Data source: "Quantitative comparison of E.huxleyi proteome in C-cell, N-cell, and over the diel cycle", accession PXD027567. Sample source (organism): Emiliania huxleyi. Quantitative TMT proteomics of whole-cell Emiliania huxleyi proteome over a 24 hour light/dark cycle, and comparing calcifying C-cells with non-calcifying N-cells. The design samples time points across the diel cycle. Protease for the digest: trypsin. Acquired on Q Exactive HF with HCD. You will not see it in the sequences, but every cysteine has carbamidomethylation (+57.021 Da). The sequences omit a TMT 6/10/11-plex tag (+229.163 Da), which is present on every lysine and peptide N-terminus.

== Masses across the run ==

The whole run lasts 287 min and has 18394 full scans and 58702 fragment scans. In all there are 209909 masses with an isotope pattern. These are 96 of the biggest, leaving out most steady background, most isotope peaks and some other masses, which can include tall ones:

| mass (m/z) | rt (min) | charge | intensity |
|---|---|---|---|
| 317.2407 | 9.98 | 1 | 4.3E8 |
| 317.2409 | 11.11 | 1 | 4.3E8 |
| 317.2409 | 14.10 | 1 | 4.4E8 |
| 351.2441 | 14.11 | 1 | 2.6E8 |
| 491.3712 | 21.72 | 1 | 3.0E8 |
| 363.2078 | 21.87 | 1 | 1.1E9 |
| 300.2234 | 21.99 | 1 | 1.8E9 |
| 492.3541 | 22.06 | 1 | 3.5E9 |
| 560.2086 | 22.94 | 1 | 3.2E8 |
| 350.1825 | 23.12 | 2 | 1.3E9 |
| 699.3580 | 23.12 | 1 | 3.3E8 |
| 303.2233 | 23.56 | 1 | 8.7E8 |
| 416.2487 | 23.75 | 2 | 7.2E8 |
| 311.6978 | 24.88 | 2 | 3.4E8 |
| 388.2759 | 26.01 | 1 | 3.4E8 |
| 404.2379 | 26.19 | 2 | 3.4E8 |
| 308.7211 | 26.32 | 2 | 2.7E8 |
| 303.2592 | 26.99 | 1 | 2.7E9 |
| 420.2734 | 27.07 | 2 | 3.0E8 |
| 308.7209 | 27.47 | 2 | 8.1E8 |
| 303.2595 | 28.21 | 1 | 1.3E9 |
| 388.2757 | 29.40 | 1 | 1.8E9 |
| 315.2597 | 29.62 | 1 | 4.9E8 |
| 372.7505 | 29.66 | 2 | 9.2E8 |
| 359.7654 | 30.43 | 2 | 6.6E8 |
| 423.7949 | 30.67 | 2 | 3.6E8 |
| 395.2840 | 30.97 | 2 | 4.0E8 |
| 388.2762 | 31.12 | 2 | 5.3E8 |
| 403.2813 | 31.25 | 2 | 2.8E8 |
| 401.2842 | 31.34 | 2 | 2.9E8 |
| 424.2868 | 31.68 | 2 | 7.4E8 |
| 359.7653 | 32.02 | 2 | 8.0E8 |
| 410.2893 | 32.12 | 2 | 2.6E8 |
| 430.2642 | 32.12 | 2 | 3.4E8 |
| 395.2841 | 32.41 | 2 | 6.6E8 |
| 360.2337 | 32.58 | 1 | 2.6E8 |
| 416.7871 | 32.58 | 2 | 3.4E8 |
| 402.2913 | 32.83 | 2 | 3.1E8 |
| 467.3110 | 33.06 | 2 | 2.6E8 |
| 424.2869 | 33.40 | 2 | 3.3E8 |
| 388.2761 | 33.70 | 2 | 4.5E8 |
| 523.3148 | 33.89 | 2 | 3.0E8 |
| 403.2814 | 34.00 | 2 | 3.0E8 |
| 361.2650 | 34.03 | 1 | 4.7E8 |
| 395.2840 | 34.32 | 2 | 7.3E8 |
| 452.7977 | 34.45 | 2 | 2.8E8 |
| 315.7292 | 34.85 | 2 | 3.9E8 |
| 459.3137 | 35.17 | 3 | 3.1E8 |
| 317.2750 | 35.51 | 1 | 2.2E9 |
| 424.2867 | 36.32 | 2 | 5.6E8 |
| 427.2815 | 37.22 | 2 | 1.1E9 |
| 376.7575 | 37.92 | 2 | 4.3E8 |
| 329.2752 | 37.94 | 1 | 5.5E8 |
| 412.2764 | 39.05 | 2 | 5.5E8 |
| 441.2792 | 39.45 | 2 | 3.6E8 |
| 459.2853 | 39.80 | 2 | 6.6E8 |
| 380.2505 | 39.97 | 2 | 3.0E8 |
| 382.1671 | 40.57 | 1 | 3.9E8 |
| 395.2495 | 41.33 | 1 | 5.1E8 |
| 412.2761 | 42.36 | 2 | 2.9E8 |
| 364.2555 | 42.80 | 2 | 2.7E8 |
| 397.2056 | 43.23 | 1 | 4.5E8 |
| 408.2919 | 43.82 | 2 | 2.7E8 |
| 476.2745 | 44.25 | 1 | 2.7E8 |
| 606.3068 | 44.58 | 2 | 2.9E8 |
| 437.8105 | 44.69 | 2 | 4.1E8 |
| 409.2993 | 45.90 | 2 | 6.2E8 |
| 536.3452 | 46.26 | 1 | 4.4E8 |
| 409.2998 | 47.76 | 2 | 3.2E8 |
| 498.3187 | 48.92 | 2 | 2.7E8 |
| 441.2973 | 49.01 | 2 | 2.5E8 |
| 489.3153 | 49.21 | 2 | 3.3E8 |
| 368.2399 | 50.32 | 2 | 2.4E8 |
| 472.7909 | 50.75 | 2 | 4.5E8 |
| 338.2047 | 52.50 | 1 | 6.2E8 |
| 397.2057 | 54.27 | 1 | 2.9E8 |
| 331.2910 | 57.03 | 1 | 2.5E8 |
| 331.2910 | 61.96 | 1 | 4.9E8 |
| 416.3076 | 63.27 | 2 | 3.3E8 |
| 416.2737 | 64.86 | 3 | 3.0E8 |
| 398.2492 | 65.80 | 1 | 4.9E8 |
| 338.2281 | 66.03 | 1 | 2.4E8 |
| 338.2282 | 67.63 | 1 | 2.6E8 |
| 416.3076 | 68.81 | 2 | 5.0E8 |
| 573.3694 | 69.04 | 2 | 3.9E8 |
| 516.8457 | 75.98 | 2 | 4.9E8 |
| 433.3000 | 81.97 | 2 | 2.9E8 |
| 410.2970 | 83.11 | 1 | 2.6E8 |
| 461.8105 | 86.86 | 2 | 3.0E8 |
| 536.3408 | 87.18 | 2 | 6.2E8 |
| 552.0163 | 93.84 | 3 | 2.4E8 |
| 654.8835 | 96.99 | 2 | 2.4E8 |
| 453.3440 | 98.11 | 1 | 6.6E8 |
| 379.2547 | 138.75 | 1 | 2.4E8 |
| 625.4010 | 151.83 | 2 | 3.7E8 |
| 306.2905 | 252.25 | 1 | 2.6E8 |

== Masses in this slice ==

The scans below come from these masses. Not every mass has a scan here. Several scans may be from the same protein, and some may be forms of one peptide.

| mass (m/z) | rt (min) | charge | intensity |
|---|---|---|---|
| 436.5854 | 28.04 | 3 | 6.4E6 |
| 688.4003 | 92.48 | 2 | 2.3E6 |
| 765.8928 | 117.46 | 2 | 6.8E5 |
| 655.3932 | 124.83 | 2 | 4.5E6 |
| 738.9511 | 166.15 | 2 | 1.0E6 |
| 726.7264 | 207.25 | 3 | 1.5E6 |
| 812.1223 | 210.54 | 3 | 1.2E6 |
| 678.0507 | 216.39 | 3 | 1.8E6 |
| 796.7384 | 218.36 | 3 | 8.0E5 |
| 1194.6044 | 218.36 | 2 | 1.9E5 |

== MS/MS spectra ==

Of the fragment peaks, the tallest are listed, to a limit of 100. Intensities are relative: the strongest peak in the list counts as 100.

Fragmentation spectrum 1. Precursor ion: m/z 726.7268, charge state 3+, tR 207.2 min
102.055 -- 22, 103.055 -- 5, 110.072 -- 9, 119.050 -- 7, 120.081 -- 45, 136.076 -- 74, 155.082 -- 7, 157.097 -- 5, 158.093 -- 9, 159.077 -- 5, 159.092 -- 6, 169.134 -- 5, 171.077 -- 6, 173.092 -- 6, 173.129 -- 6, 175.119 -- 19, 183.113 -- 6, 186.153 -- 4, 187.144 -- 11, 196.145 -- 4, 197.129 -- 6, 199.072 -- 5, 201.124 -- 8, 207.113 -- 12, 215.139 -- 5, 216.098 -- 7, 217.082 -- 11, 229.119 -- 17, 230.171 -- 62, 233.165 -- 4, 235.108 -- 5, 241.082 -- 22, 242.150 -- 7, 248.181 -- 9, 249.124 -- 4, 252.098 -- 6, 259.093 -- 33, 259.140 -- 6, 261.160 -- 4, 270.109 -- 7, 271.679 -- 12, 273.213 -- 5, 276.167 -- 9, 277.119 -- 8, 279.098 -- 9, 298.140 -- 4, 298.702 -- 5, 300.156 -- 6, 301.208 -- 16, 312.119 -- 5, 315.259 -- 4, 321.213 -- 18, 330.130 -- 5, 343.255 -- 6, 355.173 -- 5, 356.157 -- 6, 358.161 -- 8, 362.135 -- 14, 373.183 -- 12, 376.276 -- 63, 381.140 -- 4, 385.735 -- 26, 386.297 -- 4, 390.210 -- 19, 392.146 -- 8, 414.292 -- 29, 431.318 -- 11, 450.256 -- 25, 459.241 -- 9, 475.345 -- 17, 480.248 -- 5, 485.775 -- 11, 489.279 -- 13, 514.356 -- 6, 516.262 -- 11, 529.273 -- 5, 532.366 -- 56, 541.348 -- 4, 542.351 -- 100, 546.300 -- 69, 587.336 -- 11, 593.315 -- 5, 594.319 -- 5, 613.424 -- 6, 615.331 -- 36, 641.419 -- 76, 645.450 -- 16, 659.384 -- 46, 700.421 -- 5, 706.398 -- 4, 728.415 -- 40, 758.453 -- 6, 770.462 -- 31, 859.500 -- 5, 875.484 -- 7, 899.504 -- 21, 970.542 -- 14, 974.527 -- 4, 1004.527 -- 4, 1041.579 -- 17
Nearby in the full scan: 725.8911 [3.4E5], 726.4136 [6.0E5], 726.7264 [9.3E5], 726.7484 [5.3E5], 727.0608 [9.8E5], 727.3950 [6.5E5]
Peak annotations:
175.12 y1 +R
276.17 y2 +T
390.21 y3 +N
489.28 y4 +V
546.30 y5 +G
659.38 y6 +L
758.45 y7 +V
859.50 y8 +T
974.53 y9 +D
301.21 b1 +A
414.29 b2 +L
542.35 b3 +Q
641.42 b4 +V
770.46 b5 +E
899.50 b6 +E
970.54 b7 +A
1041.58 b8 +A
158.09 y1-NH3
259.14 y2-NH3
373.18 y3-NH3
529.27 y5-NH3
273.21 a1
386.30 a2
514.36 a3
613.42 a4
157.10 GV internal
173.13 TV-CO internal
183.11 TV-H2O internal
199.07 DT-H2O internal
201.12 TV internal
207.11 AY-CO internal
216.10 NT internal
217.08 DT internal
229.12 VE internal
235.11 AY internal
241.08 EE-H2O internal
242.15 LQ internal
259.09 EE internal
279.10 YD internal
312.12 EEA-H2O internal
330.13 EEA internal
358.16 VEE internal
102.06 immonium E
136.08 immonium Y
230.17 whole tag
Match: ALQVEEAAYDTVLGVNTR (99%)
Likely co-fragmented peptide: NDGVLFEDATLQIGVK/3 at m/z 726.41, with y1 376.28, b2 459.24, y2 475.35, b3 516.26, y3 532.37, b4 615.33, y4 645.45, b5 728.42, b6 875.48, b7 1004.53

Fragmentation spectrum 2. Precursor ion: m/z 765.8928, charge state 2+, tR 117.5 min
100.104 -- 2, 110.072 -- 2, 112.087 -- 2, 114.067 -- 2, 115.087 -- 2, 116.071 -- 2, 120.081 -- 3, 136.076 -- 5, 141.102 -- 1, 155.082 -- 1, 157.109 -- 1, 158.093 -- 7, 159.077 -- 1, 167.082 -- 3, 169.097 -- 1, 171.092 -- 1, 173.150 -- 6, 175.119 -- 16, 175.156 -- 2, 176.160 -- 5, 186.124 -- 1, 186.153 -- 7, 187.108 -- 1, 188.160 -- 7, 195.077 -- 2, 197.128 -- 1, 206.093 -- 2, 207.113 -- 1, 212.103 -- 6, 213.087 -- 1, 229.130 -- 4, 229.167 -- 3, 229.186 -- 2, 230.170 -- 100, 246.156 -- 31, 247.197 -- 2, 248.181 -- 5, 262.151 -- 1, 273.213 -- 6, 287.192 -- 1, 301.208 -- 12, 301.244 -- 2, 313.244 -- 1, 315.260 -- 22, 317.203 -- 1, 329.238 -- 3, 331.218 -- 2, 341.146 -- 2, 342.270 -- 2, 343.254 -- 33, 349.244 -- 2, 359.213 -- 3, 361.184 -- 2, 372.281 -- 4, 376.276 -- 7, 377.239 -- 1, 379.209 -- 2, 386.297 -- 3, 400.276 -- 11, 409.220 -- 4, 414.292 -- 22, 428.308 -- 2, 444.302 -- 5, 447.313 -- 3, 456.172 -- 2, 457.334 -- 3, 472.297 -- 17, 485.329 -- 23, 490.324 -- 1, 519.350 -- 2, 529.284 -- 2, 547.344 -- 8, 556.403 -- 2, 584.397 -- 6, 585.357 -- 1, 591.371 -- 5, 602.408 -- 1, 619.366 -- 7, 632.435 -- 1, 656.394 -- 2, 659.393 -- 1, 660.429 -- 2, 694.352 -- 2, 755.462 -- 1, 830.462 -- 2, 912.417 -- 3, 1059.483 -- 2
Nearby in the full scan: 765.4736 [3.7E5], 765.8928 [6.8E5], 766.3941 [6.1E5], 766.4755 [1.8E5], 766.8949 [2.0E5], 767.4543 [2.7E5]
Peak annotations:
175.12 y1 +R
246.16 y2 +A
361.18 y3 +D
912.42 y8
1059.48 y9 +F
343.25 b1 +I
472.30 b2 +E
619.37 b3 +F
830.46 b5 +PN
157.11 y1-H2O
158.09 y1-NH3
229.13 y2-NH3
315.26 a1
444.30 a2
591.37 a3
341.15 PNE internal
456.17 PNED internal
112.09 immonium R-NH3
120.08 immonium F
230.17 whole tag
Match: IEFPNPNEDAR (99%)

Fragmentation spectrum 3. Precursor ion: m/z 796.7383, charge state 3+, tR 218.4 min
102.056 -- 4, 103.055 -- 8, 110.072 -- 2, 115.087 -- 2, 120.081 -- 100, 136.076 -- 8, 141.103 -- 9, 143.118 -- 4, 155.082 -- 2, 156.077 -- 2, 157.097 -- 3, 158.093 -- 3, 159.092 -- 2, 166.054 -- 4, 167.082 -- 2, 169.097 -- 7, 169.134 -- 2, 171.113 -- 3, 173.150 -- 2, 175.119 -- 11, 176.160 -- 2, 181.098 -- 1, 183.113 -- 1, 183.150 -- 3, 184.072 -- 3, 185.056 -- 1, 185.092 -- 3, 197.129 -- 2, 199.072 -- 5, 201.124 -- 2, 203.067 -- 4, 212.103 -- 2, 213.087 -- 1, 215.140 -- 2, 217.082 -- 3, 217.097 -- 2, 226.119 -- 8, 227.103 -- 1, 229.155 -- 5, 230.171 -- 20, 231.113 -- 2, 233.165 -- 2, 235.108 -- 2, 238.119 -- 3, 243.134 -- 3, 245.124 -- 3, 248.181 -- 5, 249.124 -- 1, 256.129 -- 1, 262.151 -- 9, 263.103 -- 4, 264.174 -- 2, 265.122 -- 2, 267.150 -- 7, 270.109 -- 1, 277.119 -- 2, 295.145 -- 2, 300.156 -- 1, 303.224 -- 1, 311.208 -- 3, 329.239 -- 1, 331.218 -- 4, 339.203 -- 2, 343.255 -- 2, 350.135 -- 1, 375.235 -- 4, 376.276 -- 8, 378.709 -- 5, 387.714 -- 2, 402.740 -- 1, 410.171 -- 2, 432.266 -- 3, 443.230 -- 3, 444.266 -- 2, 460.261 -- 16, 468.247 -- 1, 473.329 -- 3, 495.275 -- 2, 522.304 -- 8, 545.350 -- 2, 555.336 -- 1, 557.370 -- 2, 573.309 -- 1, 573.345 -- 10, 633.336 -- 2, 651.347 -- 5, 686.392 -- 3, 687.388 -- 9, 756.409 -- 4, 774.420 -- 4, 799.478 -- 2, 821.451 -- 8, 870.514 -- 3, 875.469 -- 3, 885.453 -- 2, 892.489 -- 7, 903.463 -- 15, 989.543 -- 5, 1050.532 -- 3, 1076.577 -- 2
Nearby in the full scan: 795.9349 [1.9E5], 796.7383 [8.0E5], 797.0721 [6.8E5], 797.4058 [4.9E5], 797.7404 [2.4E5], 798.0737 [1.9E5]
Peak annotations:
175.12 y1 +R
262.15 y2 +S
375.24 y3 +I
522.30 y4 +F
651.35 y5 +E
821.45 y7 +GL
892.49 y8 +A
989.54 y9 +P
495.28 y9^2
1076.58 y10 +S
331.22 b1 +T
460.26 b2 +E
573.35 b3 +I
687.39 b4 +N
774.42 b5 +S
903.46 b6 +E
1050.53 b7 +F
158.09 y1-NH3
245.12 y2-NH3
633.34 y5-H2O
875.47 y8-NH3
555.34 b3-H2O
756.41 b5-H2O
885.45 b6-H2O
303.22 a1
432.27 a2
545.35 a3
141.10 PA-CO internal
143.12 GL-CO internal
157.10 SP-CO internal
167.08 SP-H2O internal
169.10 PA internal
171.11 GL internal
183.11 IS-H2O internal
185.06 DS-H2O internal
185.09 SP internal
199.07 SE-H2O internal
201.12 IS internal
203.07 DS internal
215.14 EI-CO internal
217.08 SE internal
226.12 PAG internal
235.11 FD-CO internal
238.12 SPA-H2O internal
243.13 EI internal
249.12 EF-CO internal
256.13 SPA internal
263.10 FD internal
267.15 FF-CO internal
277.12 EF internal
295.15 FF internal
300.16 GLE internal
339.20 PAGL internal
350.14 FDS internal
410.17 FFD internal
468.25 PAGLE internal
102.06 immonium E
120.08 immonium F
230.17 whole tag
Match: TEINSEFFDSPAGLEFISR (99%)

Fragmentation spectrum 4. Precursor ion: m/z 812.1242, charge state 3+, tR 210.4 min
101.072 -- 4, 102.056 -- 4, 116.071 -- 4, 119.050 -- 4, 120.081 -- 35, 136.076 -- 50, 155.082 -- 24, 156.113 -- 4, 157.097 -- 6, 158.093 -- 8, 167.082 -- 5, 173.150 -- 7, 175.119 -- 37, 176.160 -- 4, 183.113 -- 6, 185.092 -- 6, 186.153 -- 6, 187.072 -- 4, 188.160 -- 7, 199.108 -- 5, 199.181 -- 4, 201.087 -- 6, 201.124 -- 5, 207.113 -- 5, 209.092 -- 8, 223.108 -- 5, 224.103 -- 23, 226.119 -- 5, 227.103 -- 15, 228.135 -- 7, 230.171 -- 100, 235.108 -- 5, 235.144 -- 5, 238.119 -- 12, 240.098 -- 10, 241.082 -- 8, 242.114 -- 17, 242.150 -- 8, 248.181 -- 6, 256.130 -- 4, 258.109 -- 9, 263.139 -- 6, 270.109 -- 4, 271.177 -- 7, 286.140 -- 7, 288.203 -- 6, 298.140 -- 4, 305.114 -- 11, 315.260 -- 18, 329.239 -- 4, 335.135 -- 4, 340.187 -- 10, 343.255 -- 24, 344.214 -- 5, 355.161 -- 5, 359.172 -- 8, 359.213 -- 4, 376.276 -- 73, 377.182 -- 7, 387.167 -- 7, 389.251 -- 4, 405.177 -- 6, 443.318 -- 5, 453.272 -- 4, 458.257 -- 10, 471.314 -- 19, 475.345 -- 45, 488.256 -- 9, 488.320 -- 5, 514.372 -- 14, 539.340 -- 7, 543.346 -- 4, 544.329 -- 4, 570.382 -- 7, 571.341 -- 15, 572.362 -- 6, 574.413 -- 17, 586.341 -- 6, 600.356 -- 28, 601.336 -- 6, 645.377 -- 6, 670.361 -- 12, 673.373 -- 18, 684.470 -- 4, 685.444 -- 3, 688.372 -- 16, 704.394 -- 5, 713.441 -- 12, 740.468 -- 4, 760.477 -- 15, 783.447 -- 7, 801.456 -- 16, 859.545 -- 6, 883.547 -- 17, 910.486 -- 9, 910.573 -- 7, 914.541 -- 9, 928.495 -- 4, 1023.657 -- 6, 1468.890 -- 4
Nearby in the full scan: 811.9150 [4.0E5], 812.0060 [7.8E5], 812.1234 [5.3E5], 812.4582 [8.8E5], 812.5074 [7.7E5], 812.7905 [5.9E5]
Peak annotations:
376.28 y1 +K
475.35 y2 +V
574.41 y3 +V
760.48 y5 +GE
859.55 y6 +V
359.21 b1 +E
488.26 b2 +E
601.34 b3 +L
688.37 b4 +S
801.46 b5 +L
914.54 b6 +L
685.44 y4-H2O
670.36 b4-H2O
783.45 b5-H2O
224.10 PGS-H2O internal
242.11 PGS internal
286.14 VGE internal
355.16 QEP internal
405.18 PGSY internal
101.07 immonium Q
102.06 immonium E
136.08 immonium Y
230.17 whole tag
Match: EELSLLQEPGSYVGEVVK (99%)

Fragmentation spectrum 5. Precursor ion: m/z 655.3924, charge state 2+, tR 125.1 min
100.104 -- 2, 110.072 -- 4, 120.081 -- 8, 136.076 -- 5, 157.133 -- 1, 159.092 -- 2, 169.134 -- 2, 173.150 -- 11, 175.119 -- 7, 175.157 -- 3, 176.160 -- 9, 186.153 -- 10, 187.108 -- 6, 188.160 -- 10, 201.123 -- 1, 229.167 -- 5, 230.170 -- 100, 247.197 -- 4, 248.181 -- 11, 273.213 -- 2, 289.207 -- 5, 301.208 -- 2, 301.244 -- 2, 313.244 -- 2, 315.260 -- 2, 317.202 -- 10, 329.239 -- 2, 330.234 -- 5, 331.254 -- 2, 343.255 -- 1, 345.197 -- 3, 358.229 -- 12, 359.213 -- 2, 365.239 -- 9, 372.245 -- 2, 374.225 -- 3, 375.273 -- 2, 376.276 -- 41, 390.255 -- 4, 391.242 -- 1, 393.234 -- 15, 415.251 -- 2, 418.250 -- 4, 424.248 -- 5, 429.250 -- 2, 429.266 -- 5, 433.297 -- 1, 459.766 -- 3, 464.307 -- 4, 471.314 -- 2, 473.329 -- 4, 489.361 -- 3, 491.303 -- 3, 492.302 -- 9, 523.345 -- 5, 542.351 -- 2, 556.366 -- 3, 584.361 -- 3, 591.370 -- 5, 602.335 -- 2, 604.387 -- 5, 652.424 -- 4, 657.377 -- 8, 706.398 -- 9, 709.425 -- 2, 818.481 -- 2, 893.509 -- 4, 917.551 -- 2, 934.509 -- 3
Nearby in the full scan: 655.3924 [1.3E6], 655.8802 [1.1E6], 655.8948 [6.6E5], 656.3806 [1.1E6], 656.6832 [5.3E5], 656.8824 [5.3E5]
Peak annotations:
376.28 y1 +K
491.30 y2 +D
604.39 y3 +I
818.48 y5 +VD
917.55 y6 +V
393.23 b1 +Y
492.30 b2 +V
591.37 b3 +V
706.40 b4 +D
934.51 b6 +ID
365.24 a1
464.31 a2
136.08 immonium Y
230.17 whole tag
Match: YVVDIDK (99%)

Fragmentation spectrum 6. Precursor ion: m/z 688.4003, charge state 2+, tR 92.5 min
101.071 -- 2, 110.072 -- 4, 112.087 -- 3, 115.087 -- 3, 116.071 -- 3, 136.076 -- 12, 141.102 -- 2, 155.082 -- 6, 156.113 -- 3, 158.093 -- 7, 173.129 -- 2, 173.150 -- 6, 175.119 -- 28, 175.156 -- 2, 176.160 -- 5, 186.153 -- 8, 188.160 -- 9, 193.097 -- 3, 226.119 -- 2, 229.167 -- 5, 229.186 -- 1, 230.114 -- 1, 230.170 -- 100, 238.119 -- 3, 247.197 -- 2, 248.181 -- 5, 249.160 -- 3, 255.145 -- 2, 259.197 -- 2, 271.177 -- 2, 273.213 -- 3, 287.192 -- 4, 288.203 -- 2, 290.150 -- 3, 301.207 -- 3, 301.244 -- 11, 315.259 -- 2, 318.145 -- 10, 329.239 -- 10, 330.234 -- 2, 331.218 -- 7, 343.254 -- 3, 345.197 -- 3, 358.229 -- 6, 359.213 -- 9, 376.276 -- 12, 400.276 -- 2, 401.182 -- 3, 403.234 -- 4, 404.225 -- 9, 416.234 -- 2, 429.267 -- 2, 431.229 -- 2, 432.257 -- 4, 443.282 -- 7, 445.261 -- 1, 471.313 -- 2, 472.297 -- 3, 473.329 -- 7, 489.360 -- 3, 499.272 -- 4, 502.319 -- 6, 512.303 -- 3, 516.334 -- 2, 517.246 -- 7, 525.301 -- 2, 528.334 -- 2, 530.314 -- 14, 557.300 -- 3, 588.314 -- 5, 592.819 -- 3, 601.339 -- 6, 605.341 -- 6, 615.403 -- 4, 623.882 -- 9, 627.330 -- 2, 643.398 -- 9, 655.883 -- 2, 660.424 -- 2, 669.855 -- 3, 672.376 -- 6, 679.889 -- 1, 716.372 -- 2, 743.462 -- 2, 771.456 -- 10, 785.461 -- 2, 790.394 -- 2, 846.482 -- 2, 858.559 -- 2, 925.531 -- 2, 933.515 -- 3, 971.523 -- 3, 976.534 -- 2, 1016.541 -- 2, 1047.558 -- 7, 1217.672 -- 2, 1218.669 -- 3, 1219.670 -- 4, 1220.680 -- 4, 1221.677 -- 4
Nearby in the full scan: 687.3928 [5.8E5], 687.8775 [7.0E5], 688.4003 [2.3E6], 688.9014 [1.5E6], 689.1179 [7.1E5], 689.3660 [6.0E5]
Peak annotations:
175.12 y1 +R
288.20 y2 +I
605.34 y5 +PGY
846.48 y7 +IQ
933.52 y8 +S
1047.56 y9 +N
329.24 b1 +V
443.28 b2 +N
530.31 b3 +S
643.40 b4 +I
771.46 b5 +Q
925.53 b7 +PG
158.09 y1-NH3
271.18 y2-NH3
588.31 y5-NH3
716.37 y6-NH3
512.30 b3-H2O
301.24 a1
502.32 a3
615.40 a4
743.46 a5
679.89 p-NH3^2
318.15 PGY internal
431.23 PGYI internal
101.07 immonium Q
112.09 immonium R-NH3
136.08 immonium Y
230.17 whole tag
Match: VNSIQPGYIR (99%)

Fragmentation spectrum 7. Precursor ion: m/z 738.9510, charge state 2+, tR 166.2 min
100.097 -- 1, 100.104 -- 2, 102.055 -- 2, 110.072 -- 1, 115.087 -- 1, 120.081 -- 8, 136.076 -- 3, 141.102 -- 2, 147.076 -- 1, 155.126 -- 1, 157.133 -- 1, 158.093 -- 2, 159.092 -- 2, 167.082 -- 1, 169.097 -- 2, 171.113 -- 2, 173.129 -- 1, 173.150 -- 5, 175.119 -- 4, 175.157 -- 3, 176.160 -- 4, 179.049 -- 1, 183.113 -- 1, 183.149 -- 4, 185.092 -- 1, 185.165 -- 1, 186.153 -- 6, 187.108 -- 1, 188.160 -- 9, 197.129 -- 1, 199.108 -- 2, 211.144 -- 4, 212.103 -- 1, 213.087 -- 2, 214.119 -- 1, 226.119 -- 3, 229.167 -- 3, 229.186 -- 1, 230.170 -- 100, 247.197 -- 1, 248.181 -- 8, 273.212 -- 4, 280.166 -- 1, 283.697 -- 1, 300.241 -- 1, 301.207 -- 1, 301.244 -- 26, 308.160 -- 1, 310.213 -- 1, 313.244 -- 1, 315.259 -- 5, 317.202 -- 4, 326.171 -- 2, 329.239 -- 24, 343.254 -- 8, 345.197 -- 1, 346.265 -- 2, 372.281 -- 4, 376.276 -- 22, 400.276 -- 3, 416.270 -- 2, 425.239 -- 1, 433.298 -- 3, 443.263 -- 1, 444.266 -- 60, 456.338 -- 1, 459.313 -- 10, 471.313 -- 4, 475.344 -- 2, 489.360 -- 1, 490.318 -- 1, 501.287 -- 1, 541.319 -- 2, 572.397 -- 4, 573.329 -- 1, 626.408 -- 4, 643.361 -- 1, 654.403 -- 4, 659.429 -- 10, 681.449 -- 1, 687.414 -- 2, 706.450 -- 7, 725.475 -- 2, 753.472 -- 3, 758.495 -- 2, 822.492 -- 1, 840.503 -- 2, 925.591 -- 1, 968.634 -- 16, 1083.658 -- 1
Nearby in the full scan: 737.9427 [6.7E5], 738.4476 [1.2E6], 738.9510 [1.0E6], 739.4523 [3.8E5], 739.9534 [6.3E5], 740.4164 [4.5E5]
Peak annotations:
376.28 y1 +K
822.49 y5
329.24 b1 +V
444.27 b2 +D
541.32 b3 +P
654.40 b4 +L
753.47 b5 +V
840.50 b6 +S
459.31 y2-CH4SO
572.40 y3-CH4SO
659.43 y4-CH4SO
758.50 y5-CH4SO
968.63 y7-CH4SO
1083.66 y8-CH4SO
301.24 a1
416.27 a2
626.41 a4
725.48 a5
706.45 p-CH4SO^2
310.21 PLV internal
326.17 DPL internal
425.24 DPLV internal
230.17 whole tag
Match: VDPLVSLM[Oxidation]K picked at isotope +1 (98%)

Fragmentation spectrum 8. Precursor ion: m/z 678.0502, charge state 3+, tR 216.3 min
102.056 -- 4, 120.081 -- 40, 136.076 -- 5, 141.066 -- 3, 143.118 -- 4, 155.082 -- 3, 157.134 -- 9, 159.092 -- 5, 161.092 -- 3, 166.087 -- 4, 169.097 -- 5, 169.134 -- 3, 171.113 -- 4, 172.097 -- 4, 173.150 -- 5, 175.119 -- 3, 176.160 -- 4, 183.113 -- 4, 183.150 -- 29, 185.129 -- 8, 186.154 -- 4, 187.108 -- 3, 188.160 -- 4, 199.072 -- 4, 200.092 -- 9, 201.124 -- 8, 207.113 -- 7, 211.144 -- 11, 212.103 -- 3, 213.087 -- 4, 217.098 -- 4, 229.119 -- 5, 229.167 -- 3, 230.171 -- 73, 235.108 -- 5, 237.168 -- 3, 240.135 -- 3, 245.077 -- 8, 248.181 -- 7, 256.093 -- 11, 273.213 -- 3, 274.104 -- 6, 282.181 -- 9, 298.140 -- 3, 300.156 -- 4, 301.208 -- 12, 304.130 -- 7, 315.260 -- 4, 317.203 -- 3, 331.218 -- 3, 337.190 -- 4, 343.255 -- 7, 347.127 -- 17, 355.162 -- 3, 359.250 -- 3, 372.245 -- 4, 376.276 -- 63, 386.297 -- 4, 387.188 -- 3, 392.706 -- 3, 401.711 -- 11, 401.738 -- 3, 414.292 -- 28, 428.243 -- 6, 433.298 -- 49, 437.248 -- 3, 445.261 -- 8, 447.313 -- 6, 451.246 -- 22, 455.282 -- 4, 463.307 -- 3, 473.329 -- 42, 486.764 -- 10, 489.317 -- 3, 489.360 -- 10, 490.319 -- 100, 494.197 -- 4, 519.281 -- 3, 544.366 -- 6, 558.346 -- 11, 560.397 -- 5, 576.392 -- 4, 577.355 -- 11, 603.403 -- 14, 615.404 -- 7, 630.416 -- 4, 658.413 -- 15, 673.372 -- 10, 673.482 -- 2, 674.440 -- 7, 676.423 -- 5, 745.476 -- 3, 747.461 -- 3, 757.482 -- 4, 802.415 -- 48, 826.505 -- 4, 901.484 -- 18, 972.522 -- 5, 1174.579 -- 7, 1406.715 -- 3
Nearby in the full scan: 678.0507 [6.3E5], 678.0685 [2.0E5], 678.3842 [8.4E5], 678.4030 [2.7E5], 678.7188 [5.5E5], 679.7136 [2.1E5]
Peak annotations:
376.28 y1 +K
433.30 y2 +G
490.32 y3 +G
603.40 y4 +L
674.44 y5 +A
745.48 y6 +A
317.20 b1 +S
445.26 b2 +Q
558.35 b3 +L
673.37 b4 +D
802.42 b5 +E
901.48 b6 +V
972.52 b7 +A
1174.58 b9 +SD
359.25 y1-NH3
256.09 ASD-H2O internal
274.10 ASD internal
300.16 EVA internal
387.19 EVAS internal
102.06 immonium E
230.17 whole tag
Match: SQLDEVASDIAALGGK (99%)

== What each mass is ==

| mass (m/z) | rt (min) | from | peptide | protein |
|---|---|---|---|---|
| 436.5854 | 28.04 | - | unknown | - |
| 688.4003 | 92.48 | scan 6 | VNSIQPGYIR | Uncharacterized protein (R1E6E1) |
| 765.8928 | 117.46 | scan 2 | IEFPNPNEDAR | AAA+ ATPase domain-containing protein (R1D5U9) |
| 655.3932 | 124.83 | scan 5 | YVVDIDK | AAA+ ATPase domain-containing protein (R1D5U9) |
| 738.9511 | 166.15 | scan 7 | VDPLVSLM[Oxidation]K picked at isotope +1 | AAA+ ATPase domain-containing protein (R1D5U9) |
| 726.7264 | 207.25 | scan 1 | ALQVEEAAYDTVLGVNTR | Uncharacterized protein (R1E6E1) |
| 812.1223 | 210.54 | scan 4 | EELSLLQEPGSYVGEVVK | AAA+ ATPase domain-containing protein (R1D5U9) |
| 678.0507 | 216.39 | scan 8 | SQLDEVASDIAALGGK | Uncharacterized protein (R1E6E1) |
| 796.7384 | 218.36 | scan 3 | TEINSEFFDSPAGLEFISR | Uncharacterized protein (R1E6E1) |
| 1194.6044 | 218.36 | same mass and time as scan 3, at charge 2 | TEINSEFFDSPAGLEFISR | Uncharacterized protein (R1E6E1) |

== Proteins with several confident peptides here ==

- Scans 1, 3, 6 and 8: 4 peptides of Uncharacterized protein (EMIHUDRAFT_65073, R1E6E1). These scans cover residues 47-62, 105-122 and 186-214 of its 226 residues.
- Scans 2, 4, 5 and 7: 4 peptides of AAA+ ATPase domain-containing protein (EMIHUDRAFT_456589, R1D5U9). These scans cover residues 52-69, 86-92, 122-130 and 285-295 of its 376 residues.